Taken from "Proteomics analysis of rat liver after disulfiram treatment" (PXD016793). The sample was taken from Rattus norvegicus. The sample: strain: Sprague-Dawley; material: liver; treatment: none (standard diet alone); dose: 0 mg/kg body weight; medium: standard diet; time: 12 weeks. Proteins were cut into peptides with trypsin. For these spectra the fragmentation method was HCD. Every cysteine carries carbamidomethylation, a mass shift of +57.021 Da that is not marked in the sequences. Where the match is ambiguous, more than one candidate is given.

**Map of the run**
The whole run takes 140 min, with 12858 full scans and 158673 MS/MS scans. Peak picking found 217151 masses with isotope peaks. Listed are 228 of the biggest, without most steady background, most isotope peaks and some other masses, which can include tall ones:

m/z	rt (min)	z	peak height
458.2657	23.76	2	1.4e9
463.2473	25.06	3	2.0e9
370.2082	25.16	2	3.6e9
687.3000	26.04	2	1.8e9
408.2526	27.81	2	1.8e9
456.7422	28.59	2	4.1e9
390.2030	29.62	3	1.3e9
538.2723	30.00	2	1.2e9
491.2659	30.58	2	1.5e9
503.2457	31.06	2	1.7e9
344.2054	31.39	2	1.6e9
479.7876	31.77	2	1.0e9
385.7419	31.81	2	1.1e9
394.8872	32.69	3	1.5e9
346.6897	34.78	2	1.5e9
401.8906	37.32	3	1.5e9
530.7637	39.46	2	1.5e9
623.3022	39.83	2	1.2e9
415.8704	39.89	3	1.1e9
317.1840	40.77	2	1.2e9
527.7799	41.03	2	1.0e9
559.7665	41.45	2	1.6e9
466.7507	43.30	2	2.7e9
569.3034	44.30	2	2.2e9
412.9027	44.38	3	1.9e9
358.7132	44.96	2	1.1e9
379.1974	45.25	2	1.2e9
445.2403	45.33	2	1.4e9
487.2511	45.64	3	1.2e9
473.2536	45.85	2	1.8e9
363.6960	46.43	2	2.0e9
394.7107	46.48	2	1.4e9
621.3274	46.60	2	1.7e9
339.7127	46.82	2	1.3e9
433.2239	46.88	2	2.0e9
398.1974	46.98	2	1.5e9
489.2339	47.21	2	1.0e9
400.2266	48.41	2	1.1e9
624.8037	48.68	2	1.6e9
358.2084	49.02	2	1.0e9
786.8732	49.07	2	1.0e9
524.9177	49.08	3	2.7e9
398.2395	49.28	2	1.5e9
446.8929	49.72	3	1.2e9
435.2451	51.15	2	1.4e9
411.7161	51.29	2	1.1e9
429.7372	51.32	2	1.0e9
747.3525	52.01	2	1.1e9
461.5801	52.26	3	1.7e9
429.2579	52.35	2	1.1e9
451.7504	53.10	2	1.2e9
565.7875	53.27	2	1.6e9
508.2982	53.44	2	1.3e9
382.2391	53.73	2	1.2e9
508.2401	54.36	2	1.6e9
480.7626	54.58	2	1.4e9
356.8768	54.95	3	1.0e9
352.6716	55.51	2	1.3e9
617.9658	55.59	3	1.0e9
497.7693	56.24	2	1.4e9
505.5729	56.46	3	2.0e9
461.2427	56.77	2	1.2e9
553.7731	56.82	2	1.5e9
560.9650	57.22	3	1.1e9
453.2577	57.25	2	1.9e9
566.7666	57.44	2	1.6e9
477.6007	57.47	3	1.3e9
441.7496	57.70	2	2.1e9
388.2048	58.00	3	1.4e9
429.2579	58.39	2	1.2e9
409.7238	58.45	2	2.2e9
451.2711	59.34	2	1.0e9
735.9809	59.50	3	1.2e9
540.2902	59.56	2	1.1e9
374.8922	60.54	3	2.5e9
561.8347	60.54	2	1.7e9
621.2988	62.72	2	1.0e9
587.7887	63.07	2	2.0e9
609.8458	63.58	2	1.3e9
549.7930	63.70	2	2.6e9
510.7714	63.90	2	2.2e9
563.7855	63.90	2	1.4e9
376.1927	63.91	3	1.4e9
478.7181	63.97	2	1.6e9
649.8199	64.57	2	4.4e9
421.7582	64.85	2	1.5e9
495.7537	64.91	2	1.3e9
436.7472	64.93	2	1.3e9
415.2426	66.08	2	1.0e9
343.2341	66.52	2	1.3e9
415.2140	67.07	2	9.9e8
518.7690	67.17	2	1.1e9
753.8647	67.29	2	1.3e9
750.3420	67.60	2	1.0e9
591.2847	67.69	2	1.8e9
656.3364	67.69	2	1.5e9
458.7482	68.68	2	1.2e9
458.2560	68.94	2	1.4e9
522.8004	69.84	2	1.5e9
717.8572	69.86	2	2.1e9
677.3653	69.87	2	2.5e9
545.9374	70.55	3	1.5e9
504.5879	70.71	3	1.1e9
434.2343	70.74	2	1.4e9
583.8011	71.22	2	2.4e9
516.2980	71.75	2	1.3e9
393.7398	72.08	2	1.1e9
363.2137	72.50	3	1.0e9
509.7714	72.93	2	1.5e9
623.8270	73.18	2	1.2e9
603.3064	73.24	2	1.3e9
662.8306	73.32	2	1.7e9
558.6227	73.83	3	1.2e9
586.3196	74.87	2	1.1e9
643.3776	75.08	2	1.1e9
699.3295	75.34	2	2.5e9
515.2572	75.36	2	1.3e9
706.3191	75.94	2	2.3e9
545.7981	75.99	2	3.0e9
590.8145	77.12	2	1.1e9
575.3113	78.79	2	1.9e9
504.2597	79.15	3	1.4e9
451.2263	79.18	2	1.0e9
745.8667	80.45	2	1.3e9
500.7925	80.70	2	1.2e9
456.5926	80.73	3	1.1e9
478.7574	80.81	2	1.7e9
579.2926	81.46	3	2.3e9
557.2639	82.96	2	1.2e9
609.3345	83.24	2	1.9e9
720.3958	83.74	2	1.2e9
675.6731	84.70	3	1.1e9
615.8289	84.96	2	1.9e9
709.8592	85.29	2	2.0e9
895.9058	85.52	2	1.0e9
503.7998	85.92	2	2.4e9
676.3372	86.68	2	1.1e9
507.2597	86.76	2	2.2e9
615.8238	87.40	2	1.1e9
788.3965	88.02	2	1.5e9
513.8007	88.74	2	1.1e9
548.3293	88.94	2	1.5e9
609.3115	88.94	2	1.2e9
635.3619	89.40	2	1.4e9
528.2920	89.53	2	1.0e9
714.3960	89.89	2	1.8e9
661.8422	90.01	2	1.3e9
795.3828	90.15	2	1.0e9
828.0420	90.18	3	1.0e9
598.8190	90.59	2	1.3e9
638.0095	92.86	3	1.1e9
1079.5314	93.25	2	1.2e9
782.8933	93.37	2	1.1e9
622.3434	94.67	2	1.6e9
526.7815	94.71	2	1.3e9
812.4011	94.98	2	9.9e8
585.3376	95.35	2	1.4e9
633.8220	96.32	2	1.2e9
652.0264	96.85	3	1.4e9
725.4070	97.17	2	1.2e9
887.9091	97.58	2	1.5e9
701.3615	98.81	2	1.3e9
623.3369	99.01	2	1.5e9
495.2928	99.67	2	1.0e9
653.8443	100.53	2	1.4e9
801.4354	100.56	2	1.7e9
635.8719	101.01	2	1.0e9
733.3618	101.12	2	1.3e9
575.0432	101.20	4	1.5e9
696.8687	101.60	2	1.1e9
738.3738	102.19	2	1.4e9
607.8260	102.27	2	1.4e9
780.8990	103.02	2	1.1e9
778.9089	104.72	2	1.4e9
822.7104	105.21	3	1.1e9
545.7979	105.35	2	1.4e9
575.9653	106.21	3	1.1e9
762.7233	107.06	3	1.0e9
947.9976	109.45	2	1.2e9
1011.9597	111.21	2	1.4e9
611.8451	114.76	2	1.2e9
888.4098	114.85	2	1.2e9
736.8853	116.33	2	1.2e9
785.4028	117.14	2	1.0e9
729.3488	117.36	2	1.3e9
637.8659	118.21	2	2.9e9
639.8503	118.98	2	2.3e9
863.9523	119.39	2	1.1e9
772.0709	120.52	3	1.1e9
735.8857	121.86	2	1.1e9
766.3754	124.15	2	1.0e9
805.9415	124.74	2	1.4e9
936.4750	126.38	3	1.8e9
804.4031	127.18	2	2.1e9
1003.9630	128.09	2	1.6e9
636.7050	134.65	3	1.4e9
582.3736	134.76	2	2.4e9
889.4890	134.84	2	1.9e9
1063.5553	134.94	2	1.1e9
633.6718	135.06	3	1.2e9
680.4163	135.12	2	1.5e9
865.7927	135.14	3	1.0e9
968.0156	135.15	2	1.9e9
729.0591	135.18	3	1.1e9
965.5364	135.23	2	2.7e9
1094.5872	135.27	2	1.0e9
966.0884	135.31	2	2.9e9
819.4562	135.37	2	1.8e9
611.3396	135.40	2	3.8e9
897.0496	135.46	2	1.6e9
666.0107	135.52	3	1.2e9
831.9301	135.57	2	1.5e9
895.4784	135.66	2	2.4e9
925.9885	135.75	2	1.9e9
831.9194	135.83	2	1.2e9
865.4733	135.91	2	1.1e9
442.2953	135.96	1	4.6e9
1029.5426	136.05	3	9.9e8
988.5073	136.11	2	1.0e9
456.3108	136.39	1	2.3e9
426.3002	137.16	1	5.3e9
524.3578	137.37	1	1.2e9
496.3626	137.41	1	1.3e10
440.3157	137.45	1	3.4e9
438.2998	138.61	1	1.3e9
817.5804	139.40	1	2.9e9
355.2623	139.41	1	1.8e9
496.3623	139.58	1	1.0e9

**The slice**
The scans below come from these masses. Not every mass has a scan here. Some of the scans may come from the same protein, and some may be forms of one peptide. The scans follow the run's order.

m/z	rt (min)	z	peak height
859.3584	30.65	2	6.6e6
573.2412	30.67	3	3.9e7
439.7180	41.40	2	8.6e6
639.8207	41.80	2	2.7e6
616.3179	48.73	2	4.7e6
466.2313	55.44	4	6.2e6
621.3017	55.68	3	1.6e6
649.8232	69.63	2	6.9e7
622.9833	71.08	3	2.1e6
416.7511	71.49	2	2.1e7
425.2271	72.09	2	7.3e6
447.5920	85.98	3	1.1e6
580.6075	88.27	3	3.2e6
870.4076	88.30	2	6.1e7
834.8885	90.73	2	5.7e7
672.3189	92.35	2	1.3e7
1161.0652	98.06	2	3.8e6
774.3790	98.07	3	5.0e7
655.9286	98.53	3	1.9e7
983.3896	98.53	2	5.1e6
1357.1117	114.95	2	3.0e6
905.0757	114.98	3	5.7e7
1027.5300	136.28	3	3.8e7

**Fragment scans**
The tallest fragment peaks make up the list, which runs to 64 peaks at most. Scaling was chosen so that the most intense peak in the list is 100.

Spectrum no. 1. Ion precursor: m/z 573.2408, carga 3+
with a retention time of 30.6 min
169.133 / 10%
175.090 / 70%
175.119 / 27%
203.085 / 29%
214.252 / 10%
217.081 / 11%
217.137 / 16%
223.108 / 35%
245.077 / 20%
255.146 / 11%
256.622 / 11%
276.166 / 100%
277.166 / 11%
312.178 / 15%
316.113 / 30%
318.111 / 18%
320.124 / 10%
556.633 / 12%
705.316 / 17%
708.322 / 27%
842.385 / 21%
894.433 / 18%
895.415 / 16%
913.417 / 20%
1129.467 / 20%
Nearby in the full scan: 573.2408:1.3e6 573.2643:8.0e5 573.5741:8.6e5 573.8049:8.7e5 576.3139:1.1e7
Fragment assignments:
175.119,y1
276.166,y2
705.316,y6
842.385,y7
913.417,y8
1129.467,y10
203.085,b2
318.111,b3
895.415,y8-H2O
175.090,a2
217.081,internal SE
245.077,internal DE
316.113,internal ADE
Proposed sequence: MADEAASEAHQEGDTR (confidence 0.99)

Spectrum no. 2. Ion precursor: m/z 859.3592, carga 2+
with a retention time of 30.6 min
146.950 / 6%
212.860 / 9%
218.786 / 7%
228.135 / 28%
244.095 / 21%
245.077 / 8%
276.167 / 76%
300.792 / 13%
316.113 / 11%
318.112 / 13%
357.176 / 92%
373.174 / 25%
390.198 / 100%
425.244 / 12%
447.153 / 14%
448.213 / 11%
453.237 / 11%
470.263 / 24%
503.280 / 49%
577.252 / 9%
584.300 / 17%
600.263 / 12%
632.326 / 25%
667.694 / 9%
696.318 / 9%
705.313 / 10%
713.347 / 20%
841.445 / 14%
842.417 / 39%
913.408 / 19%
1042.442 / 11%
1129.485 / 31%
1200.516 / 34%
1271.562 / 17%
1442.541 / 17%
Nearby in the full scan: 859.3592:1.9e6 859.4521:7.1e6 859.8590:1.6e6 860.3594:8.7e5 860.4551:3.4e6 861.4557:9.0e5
The same neutral mass as scan 1, in a different charge state and at about the same time. The peaks in common include that scan's b3, y2, y6, y8 and y10.
Fragment assignments:
276.167,y2
448.213,y4
577.252,y5
705.313,y6
913.408,y8
1042.442,y9
1129.485,y10
1200.516,y11
1271.562,y12
318.112,b3
447.153,b4
1442.541,b14
316.113,internal ADE
Proposed sequence: MADEAASEAHQEGDTR (confidence 0.99)

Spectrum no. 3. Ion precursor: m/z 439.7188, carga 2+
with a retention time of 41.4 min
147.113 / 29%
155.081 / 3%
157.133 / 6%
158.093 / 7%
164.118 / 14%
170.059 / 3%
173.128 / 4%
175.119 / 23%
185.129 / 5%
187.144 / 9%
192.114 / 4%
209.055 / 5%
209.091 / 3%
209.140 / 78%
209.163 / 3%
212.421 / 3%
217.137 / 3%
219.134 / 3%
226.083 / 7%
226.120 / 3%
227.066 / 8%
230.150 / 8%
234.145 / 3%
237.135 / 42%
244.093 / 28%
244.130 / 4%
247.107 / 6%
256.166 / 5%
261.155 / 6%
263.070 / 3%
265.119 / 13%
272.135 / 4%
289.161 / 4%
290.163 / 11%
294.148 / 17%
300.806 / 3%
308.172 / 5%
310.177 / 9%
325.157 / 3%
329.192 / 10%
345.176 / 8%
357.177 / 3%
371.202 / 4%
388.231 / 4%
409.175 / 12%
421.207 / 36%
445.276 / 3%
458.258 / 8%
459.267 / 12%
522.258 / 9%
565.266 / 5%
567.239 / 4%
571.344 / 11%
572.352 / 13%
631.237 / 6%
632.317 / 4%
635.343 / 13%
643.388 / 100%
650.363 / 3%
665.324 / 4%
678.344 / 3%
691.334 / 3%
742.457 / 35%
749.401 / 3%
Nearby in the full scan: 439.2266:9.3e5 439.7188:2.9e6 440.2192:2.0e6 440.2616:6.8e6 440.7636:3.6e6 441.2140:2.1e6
Fragment assignments:
147.113,y1
294.148,y2
409.175,y3
522.258,y4
635.343,y5
244.093,b2
357.177,b3
230.150,y2-CH4SO
345.176,y3-CH4SO
458.258,y4-CH4SO
571.344,y5-CH4SO
226.083,b2-H2O
227.066,b2-NH3
Proposed sequence: DQLIDM(ox)K (confidence 0.98)
Looks chimeric with: HVALAVGGR, charge 2, m/z 440.26; its peaks: y1 175.119, b2 237.135, y3 289.161, b3 308.172, y4 388.231, y5 459.267, y6 572.352, y7 643.388, y8 742.457

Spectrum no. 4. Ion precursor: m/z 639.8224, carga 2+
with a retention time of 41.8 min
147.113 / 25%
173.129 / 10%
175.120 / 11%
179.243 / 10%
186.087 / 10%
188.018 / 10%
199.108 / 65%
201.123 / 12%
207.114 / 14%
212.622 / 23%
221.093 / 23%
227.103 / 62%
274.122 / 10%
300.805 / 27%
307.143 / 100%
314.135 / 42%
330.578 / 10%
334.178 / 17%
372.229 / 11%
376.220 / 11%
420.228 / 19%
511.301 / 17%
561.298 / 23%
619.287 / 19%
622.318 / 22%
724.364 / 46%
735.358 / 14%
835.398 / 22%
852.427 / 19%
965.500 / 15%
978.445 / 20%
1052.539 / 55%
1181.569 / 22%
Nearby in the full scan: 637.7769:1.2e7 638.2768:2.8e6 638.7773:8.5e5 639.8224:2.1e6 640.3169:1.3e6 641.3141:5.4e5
Fragment assignments:
147.113,y1
376.220,y3
561.298,y5
724.364,y6
852.427,y7
965.500,y8
1052.539,y9
1181.569,y10
227.103,b2
314.135,b3
835.398,y7-NH3
199.108,a2
173.129,internal SL-CO
186.087,internal GQ
201.123,internal SL
221.093,internal YG
Proposed sequence: PESLQYGQTQK (confidence 0.99)

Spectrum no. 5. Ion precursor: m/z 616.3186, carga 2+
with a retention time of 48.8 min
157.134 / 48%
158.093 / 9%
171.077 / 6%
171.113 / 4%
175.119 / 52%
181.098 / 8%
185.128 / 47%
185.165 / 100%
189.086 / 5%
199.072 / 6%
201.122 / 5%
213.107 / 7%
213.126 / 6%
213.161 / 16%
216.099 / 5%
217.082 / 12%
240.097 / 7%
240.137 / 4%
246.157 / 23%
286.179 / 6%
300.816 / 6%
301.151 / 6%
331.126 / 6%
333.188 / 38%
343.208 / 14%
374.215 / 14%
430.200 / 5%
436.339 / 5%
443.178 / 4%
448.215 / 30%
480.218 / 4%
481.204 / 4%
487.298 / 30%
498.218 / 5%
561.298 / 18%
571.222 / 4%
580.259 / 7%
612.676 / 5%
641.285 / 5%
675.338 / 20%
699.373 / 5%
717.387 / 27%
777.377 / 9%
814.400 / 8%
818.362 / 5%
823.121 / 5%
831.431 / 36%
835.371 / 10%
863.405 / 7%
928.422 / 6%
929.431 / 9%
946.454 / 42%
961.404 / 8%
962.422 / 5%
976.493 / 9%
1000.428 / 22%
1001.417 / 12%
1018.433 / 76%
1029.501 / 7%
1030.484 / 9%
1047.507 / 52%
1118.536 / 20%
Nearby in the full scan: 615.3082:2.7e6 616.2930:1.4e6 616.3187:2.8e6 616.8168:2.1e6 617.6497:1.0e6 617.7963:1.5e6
Fragment assignments:
175.119,y1
246.157,y2
374.215,y3
487.298,y4
717.387,y6
831.431,y7
946.454,y8
1047.507,y9
1118.536,y10
185.128,b2
286.179,b3
158.093,y1-NH3
699.373,y6-H2O
814.400,y7-NH3
929.431,y8-NH3
1029.501,y9-H2O
1030.484,y9-NH3
498.218,b5-NH3
157.134,a2
189.086,internal TD-CO
199.072,internal TD-H2O
216.099,internal NT
217.082,internal TD
331.126,internal TDN
Proposed sequence: LATDNTELQAR (confidence 0.99)

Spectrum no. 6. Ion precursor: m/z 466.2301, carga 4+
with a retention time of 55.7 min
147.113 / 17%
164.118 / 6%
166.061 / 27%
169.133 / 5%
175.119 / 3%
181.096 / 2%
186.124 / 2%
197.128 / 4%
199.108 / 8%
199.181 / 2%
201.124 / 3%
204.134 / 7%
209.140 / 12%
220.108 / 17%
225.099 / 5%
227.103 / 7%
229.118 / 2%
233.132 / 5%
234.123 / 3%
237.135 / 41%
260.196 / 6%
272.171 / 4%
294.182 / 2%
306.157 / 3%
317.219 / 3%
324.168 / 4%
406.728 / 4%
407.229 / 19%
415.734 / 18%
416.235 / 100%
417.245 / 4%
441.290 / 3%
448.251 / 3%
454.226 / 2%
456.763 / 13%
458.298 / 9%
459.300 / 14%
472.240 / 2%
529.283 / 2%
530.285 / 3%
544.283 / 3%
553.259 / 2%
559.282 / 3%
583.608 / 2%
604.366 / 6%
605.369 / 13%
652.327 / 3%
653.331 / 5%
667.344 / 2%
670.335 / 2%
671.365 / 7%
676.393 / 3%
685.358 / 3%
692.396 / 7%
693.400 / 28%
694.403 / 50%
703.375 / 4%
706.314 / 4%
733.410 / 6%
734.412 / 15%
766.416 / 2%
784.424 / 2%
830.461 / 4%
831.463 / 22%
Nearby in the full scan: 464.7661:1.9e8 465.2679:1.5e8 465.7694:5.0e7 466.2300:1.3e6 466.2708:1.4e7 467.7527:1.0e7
Fragment assignments:
175.119,y1
583.608,y15^3
Proposed sequence: IGELHACIEAAHQEQR (confidence 0.60)
Looks chimeric with: VHSFPTLK, charge 2, m/z 464.77; its peaks: y1 147.113, b2 237.135, y2 260.196, b3 324.168, y4 458.298, y5 605.369, y6 692.396

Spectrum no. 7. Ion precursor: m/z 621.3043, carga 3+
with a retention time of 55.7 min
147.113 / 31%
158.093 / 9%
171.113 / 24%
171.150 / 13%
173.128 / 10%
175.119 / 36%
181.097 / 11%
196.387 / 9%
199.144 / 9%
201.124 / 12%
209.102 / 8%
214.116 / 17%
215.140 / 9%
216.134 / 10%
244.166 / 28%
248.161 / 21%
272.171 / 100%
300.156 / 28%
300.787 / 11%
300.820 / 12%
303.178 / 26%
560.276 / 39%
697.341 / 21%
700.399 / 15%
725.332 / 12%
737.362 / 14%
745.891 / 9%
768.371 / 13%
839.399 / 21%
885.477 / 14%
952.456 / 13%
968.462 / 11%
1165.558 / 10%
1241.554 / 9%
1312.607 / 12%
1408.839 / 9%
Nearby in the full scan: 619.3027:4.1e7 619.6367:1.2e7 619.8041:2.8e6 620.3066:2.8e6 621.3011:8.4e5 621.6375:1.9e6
Fragment assignments:
175.119,y1
303.178,y2
560.276,y4
697.341,y5
768.371,y6
839.399,y7
968.462,y8
1241.554,y10
1312.607,y11
725.332,y12^2
171.113,b2
300.156,b3
1165.558,b11
158.093,y1-NH3
209.102,internal HA
Proposed sequence: IGELHACIEAAHQEQR (confidence 0.99)

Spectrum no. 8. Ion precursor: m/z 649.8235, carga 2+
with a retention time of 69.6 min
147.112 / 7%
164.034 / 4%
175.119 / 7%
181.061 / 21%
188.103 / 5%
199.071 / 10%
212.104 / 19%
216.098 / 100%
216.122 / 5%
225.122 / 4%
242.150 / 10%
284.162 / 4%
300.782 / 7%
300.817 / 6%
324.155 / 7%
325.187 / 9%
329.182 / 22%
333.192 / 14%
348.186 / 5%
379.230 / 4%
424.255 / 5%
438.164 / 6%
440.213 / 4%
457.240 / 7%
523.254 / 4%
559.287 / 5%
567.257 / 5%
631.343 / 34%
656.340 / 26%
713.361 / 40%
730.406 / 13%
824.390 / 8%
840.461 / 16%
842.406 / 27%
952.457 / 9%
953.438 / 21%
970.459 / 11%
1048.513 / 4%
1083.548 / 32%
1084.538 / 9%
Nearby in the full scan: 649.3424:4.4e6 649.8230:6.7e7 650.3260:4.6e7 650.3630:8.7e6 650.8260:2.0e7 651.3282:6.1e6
Fragment assignments:
147.112,y1
333.192,y2
559.287,y4
656.340,y5
713.361,y6
842.406,y7
970.459,y8
1083.548,y9
216.098,b2
329.182,b3
457.240,b4
824.390,y7-H2O
952.457,y8-H2O
953.438,y8-NH3
199.071,b2-NH3
440.213,b4-NH3
188.103,a2
242.150,internal QL
324.155,internal PPE
Proposed sequence: SQLQEGPPEWK (confidence 0.99)

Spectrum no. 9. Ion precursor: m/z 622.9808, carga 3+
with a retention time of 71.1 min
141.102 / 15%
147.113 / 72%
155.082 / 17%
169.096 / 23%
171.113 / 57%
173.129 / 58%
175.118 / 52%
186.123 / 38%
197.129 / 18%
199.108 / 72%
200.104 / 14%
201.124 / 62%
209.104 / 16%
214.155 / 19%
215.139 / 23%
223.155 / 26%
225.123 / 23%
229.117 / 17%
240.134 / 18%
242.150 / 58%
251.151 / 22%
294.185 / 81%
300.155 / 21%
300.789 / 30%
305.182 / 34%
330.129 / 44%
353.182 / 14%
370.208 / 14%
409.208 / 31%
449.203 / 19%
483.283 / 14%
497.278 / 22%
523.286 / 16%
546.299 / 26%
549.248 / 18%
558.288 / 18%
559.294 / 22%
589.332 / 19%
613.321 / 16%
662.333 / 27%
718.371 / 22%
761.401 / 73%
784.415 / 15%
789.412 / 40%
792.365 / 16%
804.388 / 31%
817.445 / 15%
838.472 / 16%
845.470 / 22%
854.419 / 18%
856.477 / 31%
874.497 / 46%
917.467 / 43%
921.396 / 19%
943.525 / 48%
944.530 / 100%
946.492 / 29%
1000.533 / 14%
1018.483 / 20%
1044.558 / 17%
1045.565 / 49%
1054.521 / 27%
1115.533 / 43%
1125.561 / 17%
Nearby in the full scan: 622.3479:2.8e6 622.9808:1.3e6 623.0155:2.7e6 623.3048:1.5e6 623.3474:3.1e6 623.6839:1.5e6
Fragment assignments:
175.118,y1
589.332,y5
718.371,y6
789.412,y7
917.467,y8
1054.521,y9
1125.561,y10
242.150,b2
370.208,b3
804.388,y14-NH3^2
225.123,b2-NH3
353.182,b3-NH3
214.155,a2
Proposed sequence: LQQLEEAHQAETEALR picked at isotope +1 (confidence 0.90)

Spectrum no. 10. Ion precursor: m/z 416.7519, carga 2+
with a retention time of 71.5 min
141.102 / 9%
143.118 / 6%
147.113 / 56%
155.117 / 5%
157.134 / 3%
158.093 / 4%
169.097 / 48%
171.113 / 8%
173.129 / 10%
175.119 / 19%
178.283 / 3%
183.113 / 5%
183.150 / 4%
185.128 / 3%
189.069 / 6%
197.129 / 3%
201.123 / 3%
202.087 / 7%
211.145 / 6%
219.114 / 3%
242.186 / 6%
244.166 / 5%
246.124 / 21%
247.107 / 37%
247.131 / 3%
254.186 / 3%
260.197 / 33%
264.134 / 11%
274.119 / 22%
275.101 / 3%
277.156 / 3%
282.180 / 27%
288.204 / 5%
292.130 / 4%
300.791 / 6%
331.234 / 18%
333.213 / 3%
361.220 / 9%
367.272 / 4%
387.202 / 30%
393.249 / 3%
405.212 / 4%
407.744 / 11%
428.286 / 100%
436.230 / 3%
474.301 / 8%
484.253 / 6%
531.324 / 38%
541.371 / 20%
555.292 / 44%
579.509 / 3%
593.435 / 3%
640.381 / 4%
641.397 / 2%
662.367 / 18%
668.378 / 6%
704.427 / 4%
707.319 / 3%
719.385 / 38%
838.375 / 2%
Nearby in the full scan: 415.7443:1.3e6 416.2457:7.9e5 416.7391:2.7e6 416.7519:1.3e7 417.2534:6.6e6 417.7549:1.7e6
Fragment assignments:
147.113,y1
260.197,y2
331.234,y3
428.286,y4
541.371,y5
704.427,y6
292.130,b2
405.212,b3
242.186,y2-H2O
274.119,b2-H2O
275.101,b2-NH3
387.202,b3-H2O
484.253,b4-H2O
555.292,b5-H2O
668.378,b6-H2O
264.134,a2
407.744,precursor-H2O^2
141.102,internal PA-CO
157.134,internal AI-CO
169.097,internal PA
183.150,internal LP-CO
185.128,internal AI
211.145,internal LP
277.156,internal YL
282.180,internal LPA
Proposed sequence: QYLPAIK (confidence 0.99)

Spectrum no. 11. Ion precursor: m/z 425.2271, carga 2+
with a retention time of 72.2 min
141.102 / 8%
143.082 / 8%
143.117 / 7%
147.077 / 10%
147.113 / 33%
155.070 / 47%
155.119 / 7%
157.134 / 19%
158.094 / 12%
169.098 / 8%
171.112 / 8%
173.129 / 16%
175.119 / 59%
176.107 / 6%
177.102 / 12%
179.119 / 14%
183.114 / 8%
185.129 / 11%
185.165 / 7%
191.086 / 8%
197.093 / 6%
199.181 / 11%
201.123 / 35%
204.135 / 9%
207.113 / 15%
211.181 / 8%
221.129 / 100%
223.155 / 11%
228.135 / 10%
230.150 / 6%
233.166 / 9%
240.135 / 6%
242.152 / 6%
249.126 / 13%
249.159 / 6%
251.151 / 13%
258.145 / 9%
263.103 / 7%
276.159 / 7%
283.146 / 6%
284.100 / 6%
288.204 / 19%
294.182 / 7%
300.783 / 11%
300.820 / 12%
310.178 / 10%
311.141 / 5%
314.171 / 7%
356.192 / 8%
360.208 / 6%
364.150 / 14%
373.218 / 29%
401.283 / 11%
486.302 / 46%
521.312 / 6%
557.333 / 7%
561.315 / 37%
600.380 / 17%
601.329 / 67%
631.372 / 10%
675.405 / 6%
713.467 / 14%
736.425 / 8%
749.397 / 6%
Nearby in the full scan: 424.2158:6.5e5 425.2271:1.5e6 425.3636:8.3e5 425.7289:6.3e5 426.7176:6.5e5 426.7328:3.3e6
Fragment assignments:
175.119,y1
373.218,y3
486.302,y4
601.329,y5
249.126,b2
364.150,b3
158.094,y1-NH3
356.192,y3-NH3
221.129,a2
Proposed sequence: TFDLPTR (confidence 0.85)

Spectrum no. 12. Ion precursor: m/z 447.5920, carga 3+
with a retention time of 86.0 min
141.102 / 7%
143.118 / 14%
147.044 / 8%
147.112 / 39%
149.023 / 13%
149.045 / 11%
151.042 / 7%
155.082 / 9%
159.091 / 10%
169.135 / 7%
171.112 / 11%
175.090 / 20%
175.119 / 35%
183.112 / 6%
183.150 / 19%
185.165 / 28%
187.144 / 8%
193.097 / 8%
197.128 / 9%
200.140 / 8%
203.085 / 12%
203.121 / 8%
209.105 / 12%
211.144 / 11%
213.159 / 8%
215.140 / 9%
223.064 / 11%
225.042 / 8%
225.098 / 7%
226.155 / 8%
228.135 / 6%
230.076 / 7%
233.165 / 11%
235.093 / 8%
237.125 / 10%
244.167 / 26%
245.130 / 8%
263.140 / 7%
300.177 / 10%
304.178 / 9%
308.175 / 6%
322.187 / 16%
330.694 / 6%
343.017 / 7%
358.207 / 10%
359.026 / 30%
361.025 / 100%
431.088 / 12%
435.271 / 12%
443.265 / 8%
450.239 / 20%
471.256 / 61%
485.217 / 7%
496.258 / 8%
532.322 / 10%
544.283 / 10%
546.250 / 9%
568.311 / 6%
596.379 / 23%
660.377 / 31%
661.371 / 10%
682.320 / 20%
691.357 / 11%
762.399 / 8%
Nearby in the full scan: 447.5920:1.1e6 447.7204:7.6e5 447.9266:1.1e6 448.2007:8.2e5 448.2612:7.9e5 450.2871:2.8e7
Fragment assignments:
147.112,y1
450.239,y4
660.377,y6
330.694,y6^2
200.140,b2
471.256,b5
568.311,b6
596.379,y6-CH4SO
183.112,b2-NH3
443.265,a5
Proposed sequence: KADGVPLPIGM(ox)VK (confidence 0.98)

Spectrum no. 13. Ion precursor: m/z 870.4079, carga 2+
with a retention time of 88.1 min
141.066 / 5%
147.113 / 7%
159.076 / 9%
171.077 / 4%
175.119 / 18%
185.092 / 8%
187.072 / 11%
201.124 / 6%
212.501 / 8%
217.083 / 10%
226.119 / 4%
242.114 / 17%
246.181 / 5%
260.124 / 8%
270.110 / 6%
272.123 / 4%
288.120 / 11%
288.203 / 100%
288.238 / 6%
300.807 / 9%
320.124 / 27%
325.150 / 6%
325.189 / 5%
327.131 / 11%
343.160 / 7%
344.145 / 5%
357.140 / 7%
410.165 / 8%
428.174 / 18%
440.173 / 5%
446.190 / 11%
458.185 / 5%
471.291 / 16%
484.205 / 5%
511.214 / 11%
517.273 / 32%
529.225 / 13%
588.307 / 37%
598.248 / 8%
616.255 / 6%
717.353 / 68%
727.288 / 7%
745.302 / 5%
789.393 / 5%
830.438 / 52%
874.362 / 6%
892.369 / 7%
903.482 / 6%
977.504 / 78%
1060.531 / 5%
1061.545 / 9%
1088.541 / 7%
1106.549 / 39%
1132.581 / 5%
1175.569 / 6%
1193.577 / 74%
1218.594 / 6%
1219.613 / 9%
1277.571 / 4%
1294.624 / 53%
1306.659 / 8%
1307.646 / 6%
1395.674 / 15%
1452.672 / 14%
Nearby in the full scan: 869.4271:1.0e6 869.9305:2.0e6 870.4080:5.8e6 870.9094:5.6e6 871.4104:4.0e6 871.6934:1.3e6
Fragment assignments:
175.119,y1
288.203,y2
517.273,y5
588.307,y6
717.353,y7
830.438,y8
977.504,y9
1106.549,y10
1193.577,y11
1294.624,y12
1395.674,y13
187.072,b2
288.120,b3
446.190,b5
1088.541,y10-H2O
1175.569,y11-H2O
270.110,b3-H2O
327.131,b4-H2O
428.174,b5-H2O
529.225,b6-H2O
616.255,b7-H2O
745.302,b8-H2O
892.369,b9-H2O
159.076,a2
260.124,a3
217.083,internal DT
343.160,internal GGDI
Proposed sequence: ADTGTTSEFIEAGGDIR (confidence 0.99)

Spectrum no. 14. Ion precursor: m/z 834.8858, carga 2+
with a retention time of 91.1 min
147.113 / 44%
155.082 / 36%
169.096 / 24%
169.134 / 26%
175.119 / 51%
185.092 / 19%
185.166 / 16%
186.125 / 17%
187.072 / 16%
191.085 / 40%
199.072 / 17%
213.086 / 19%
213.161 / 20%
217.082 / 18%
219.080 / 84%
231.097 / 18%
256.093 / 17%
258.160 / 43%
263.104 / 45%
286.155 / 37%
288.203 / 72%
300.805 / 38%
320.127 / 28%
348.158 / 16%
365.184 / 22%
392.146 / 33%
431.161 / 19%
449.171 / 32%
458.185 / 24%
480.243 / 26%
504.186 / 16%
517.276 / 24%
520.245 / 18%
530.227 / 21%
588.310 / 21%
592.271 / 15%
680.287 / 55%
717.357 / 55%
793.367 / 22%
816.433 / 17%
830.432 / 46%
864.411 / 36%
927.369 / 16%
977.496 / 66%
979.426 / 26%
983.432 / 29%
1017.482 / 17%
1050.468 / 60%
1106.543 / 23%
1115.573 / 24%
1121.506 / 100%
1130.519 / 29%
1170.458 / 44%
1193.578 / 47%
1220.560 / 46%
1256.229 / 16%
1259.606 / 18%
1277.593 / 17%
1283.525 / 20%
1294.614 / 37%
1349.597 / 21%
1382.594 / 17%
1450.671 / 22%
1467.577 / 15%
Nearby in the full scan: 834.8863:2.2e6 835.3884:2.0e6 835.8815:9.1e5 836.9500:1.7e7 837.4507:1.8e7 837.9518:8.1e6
Against scan 13, this peptide measures about 71.04 Da lighter. Shared peaks include that scan's y5, y6, y7, y8, y9, y10, y11 and y12. Moved by the same mass: that scan's b3 to 217.082 (b2 here).
Fragment assignments:
175.119,y1
288.203,y2
517.276,y5
588.310,y6
717.357,y7
830.432,y8
977.496,y9
1106.543,y10
1193.578,y11
1294.614,y12
217.082,b2
480.243,y9-H2O^2
1277.593,y12-NH3
199.072,b2-H2O
256.093,b3-H2O
458.185,b5-H2O
Proposed sequence: DTGTTSEFIEAGGDIR (confidence 0.99)

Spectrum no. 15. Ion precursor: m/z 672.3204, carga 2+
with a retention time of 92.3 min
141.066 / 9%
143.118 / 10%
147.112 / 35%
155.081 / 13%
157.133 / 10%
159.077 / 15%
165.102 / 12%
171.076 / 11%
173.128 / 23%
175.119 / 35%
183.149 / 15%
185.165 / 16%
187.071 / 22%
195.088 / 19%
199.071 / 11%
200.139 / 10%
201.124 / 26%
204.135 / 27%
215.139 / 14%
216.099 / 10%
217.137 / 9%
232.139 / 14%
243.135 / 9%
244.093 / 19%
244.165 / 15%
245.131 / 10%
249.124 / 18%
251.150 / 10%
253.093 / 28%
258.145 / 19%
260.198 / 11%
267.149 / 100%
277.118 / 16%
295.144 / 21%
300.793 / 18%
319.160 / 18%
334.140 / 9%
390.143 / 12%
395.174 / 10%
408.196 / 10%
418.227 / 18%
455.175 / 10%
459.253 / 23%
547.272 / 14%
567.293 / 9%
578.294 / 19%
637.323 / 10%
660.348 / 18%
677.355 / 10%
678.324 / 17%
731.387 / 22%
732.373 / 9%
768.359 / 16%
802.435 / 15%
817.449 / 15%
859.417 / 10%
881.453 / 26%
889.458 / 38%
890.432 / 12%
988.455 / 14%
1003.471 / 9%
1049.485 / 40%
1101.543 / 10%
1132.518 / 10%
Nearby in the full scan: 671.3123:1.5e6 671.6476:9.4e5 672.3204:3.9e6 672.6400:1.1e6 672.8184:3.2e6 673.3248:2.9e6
Fragment assignments:
147.112,y1
204.135,y2
319.160,y3
418.227,y4
547.272,y5
660.348,y6
731.387,y7
802.435,y8
889.458,y9
1049.485,y10
295.144,b2
455.175,b3
267.149,a2
390.143,internal CSAA
Proposed sequence: FFCSAALEVDGK (confidence 0.99)

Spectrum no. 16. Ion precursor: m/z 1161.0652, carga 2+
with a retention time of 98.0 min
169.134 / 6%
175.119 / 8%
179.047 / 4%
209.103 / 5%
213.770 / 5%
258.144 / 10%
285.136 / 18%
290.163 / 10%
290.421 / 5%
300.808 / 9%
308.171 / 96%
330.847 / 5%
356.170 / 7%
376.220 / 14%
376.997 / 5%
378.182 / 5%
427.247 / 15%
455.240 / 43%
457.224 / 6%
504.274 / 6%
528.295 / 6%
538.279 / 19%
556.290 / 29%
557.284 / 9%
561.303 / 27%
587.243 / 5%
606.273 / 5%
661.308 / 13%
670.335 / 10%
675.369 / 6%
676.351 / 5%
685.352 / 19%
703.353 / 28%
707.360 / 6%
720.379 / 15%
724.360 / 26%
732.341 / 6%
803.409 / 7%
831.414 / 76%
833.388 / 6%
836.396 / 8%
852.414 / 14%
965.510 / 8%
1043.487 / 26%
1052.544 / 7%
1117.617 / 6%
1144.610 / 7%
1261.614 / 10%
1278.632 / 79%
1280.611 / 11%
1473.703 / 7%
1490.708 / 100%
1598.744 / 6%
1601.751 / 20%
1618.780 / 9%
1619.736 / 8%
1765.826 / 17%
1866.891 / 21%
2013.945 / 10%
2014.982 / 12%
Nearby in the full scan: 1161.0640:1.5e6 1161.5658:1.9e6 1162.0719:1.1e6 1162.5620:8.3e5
Against scan 4, the neutral mass is about 1042.49 Da heavier. Shared peaks include that scan's y3, y5, y6, y7, y8 and y9.
Fragment assignments:
376.220,y3
504.274,y4
561.303,y5
724.360,y6
852.414,y7
965.510,y8
1052.544,y9
1278.632,y11
1490.708,y13
1618.780,y14
1765.826,y15
1866.891,y16
2013.945,y17
308.171,b3
455.240,b4
556.290,b5
703.353,b6
831.414,b7
1043.487,b9
258.144,y2-NH3
1261.614,y11-NH3
1473.703,y13-NH3
1601.751,y14-NH3
290.163,b3-H2O
538.279,b5-H2O
685.352,b6-H2O
427.247,a4
528.295,a5
209.103,internal AH
285.136,internal HF
356.170,internal AHF
Proposed sequence: VAHFTFQPDPESLQYGQTQK (confidence 0.99)

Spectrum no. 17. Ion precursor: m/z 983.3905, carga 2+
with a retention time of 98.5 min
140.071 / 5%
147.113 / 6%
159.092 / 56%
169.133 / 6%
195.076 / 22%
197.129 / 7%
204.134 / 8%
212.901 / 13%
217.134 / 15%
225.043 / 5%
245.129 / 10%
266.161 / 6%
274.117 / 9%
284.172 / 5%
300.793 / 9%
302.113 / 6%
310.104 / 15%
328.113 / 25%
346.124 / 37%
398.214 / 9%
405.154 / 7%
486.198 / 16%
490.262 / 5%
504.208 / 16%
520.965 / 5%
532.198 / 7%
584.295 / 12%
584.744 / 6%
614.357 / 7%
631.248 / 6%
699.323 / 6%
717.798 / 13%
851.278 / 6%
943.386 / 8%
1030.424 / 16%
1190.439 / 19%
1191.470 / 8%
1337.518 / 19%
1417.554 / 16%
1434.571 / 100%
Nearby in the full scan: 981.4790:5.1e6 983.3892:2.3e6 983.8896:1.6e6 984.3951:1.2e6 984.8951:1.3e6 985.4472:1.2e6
Fragment assignments:
147.113,y1
284.172,y2
398.214,y3
584.295,y4
699.323,y5
943.386,y7
1030.424,y8
1190.439,y9
1337.518,y10
1434.571,y11
717.798,y11^2
346.124,b3
532.198,b4
266.161,y2-H2O
1417.554,y11-NH3
328.113,b3-H2O
504.208,a4
217.134,internal PF-CO
245.129,internal PF
274.117,internal DW-CO
302.113,internal DW
159.092,imm. W
Proposed sequence: ETDWPFCSDEDWNHK (confidence 0.99)

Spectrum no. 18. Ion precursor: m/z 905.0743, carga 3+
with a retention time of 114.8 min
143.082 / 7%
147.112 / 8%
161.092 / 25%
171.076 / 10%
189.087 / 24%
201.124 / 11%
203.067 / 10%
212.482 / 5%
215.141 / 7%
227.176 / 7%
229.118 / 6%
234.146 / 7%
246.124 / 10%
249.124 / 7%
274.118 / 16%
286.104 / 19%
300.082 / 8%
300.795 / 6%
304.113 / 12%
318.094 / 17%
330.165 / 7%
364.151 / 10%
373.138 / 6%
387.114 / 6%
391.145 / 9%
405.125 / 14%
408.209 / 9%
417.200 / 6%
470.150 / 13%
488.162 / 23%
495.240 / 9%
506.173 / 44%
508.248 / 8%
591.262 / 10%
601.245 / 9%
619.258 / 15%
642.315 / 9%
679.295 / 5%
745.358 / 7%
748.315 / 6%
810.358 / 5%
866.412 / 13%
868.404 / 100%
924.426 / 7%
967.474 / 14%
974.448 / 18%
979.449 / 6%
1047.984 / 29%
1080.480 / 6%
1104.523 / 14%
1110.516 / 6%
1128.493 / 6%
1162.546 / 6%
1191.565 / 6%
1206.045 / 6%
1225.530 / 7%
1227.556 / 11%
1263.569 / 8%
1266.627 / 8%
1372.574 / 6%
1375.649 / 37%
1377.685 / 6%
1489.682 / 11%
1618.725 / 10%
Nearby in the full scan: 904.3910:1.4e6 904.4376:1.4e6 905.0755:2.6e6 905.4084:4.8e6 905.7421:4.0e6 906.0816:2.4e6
Fragment assignments:
147.112,y1
234.146,y2
161.092,y3^2
408.209,y4
495.240,y5
642.315,y6
868.404,y8
967.474,y9
1104.523,y10
1191.565,y11
1375.649,y13
1489.682,y14
1618.725,y15
866.412,y16^2
974.448,y18^2
1047.984,y19^2
189.087,b2
304.113,b3
391.145,b4
506.173,b5
619.258,b6
171.076,b2-H2O
286.104,b3-H2O
373.138,b4-H2O
488.162,b5-H2O
601.245,b6-H2O
748.315,b7-H2O
591.262,a6
201.124,internal DI-CO
203.067,internal SD
229.118,internal DI
249.124,internal FT
300.082,internal DSD-H2O
318.094,internal DSD
330.165,internal TDI
364.151,internal FTD
405.125,internal SDSD
508.248,internal PSSHV
Proposed sequence: TSDSDIFTDIENPSSHVPEFSSSSK (confidence 0.99)

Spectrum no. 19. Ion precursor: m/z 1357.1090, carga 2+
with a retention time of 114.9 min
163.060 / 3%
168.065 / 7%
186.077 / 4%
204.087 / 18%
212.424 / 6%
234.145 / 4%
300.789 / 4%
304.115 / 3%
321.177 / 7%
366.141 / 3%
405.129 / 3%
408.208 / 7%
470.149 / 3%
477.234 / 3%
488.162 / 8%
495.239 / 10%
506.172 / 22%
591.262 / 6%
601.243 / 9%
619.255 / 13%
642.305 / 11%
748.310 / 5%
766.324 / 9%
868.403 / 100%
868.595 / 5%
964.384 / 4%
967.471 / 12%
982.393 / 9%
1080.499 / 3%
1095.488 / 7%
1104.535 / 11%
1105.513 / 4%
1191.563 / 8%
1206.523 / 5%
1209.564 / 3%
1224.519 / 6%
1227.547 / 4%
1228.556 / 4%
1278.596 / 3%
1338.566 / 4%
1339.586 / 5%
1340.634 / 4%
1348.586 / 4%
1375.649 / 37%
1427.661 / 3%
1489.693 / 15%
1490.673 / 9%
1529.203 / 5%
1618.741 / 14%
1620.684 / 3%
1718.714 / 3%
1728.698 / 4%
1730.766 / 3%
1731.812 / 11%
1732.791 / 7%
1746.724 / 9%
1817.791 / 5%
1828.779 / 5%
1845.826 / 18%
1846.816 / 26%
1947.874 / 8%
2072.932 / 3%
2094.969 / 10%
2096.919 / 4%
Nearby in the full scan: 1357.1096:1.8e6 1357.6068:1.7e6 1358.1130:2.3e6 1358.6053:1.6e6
The same neutral mass as scan 18, in a different charge state and at about the same time. Shared peaks include that scan's y6, y8, y9, y10, y11, y13, y14 and y15.
Fragment assignments:
234.145,y2
321.177,y3
408.208,y4
495.239,y5
642.305,y6
868.403,y8
967.471,y9
1104.535,y10
1191.563,y11
1278.596,y12
1375.649,y13
1489.693,y14
1618.741,y15
1731.812,y16
1947.874,y18
2094.969,y19
304.115,b3
506.172,b5
619.255,b6
766.324,b7
982.393,b9
1095.488,b10
1224.519,b11
1338.566,b12
1746.724,b16
1845.826,b17
477.234,y5-H2O
488.162,b5-H2O
601.243,b6-H2O
748.310,b7-H2O
964.384,b9-H2O
1206.523,b11-H2O
1828.779,b17-NH3
591.262,a6
1348.586,precursor-NH3^2
1846.816,b17 isotope
Proposed sequence: TSDSDIFTDIENPSSHVPEFSSSSK (confidence 0.99)

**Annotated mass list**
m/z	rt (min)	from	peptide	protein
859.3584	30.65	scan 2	MADEAASEAHQEGDTR	Fga
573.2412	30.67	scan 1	MADEAASEAHQEGDTR	Fga
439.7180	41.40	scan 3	DQLIDM(ox)K	Fga
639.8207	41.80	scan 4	PESLQYGQTQK	Bckdhb
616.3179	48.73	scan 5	LATDNTELQAR	Numa1
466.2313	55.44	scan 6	IGELHACIEAAHQEQR (uncertain)	Numa1, if the peptide is right
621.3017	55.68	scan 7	IGELHACIEAAHQEQR	Numa1
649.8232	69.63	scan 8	SQLQEGPPEWK	Fga
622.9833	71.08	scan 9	LQQLEEAHQAETEALR picked at isotope +1	Numa1
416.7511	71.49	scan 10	QYLPAIK	Fga
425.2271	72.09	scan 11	TFDLPTR	Icam1
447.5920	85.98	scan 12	KADGVPLPIGM(ox)VK	Icam1
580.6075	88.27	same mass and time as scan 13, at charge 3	ADTGTTSEFIEAGGDIR	Fga
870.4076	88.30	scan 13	ADTGTTSEFIEAGGDIR	Fga
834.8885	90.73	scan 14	DTGTTSEFIEAGGDIR	Fga
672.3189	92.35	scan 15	FFCSAALEVDGK	Icam1
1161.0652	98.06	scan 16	VAHFTFQPDPESLQYGQTQK	Bckdhb
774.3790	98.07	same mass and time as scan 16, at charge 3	VAHFTFQPDPESLQYGQTQK	Bckdhb
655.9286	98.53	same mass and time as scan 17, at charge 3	ETDWPFCSDEDWNHK	Fga
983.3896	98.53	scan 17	ETDWPFCSDEDWNHK	Fga
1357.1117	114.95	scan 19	TSDSDIFTDIENPSSHVPEFSSSSK	Fga
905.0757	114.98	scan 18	TSDSDIFTDIENPSSHVPEFSSSSK	Fga
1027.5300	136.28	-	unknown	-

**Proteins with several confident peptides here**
- Scans 1, 2, 3, 8, 10, 13, 14, 17, 18 and 19: 8 peptides of Fibrinogen alpha chain (Fga, P06399). These scans cover residues 20-36, 50-64, 162-168, 220-226, 240-250, 482-506 and 520-535 of its 782 residues.
- Scans 4 and 16: 2 peptides of 2-oxoisovalerate dehydrogenase subunit beta, mitochondrial (Bckdhb, P35738). These scans cover residues 49-68 of its 390 residues.
- Scans 5, 7 and 9: 3 peptides of Nuclear mitotic apparatus protein 1 (Numa1, F1LW91). These scans cover residues 423-433, 646-661 and 765-780 of its 2106 residues. Scan 6 may belong here too.
- Scans 11, 12 and 15: 3 peptides of Intercellular adhesion molecule 1 (Icam1, Q00238). These scans cover residues 211-217, 380-391 and 445-457 of its 545 residues.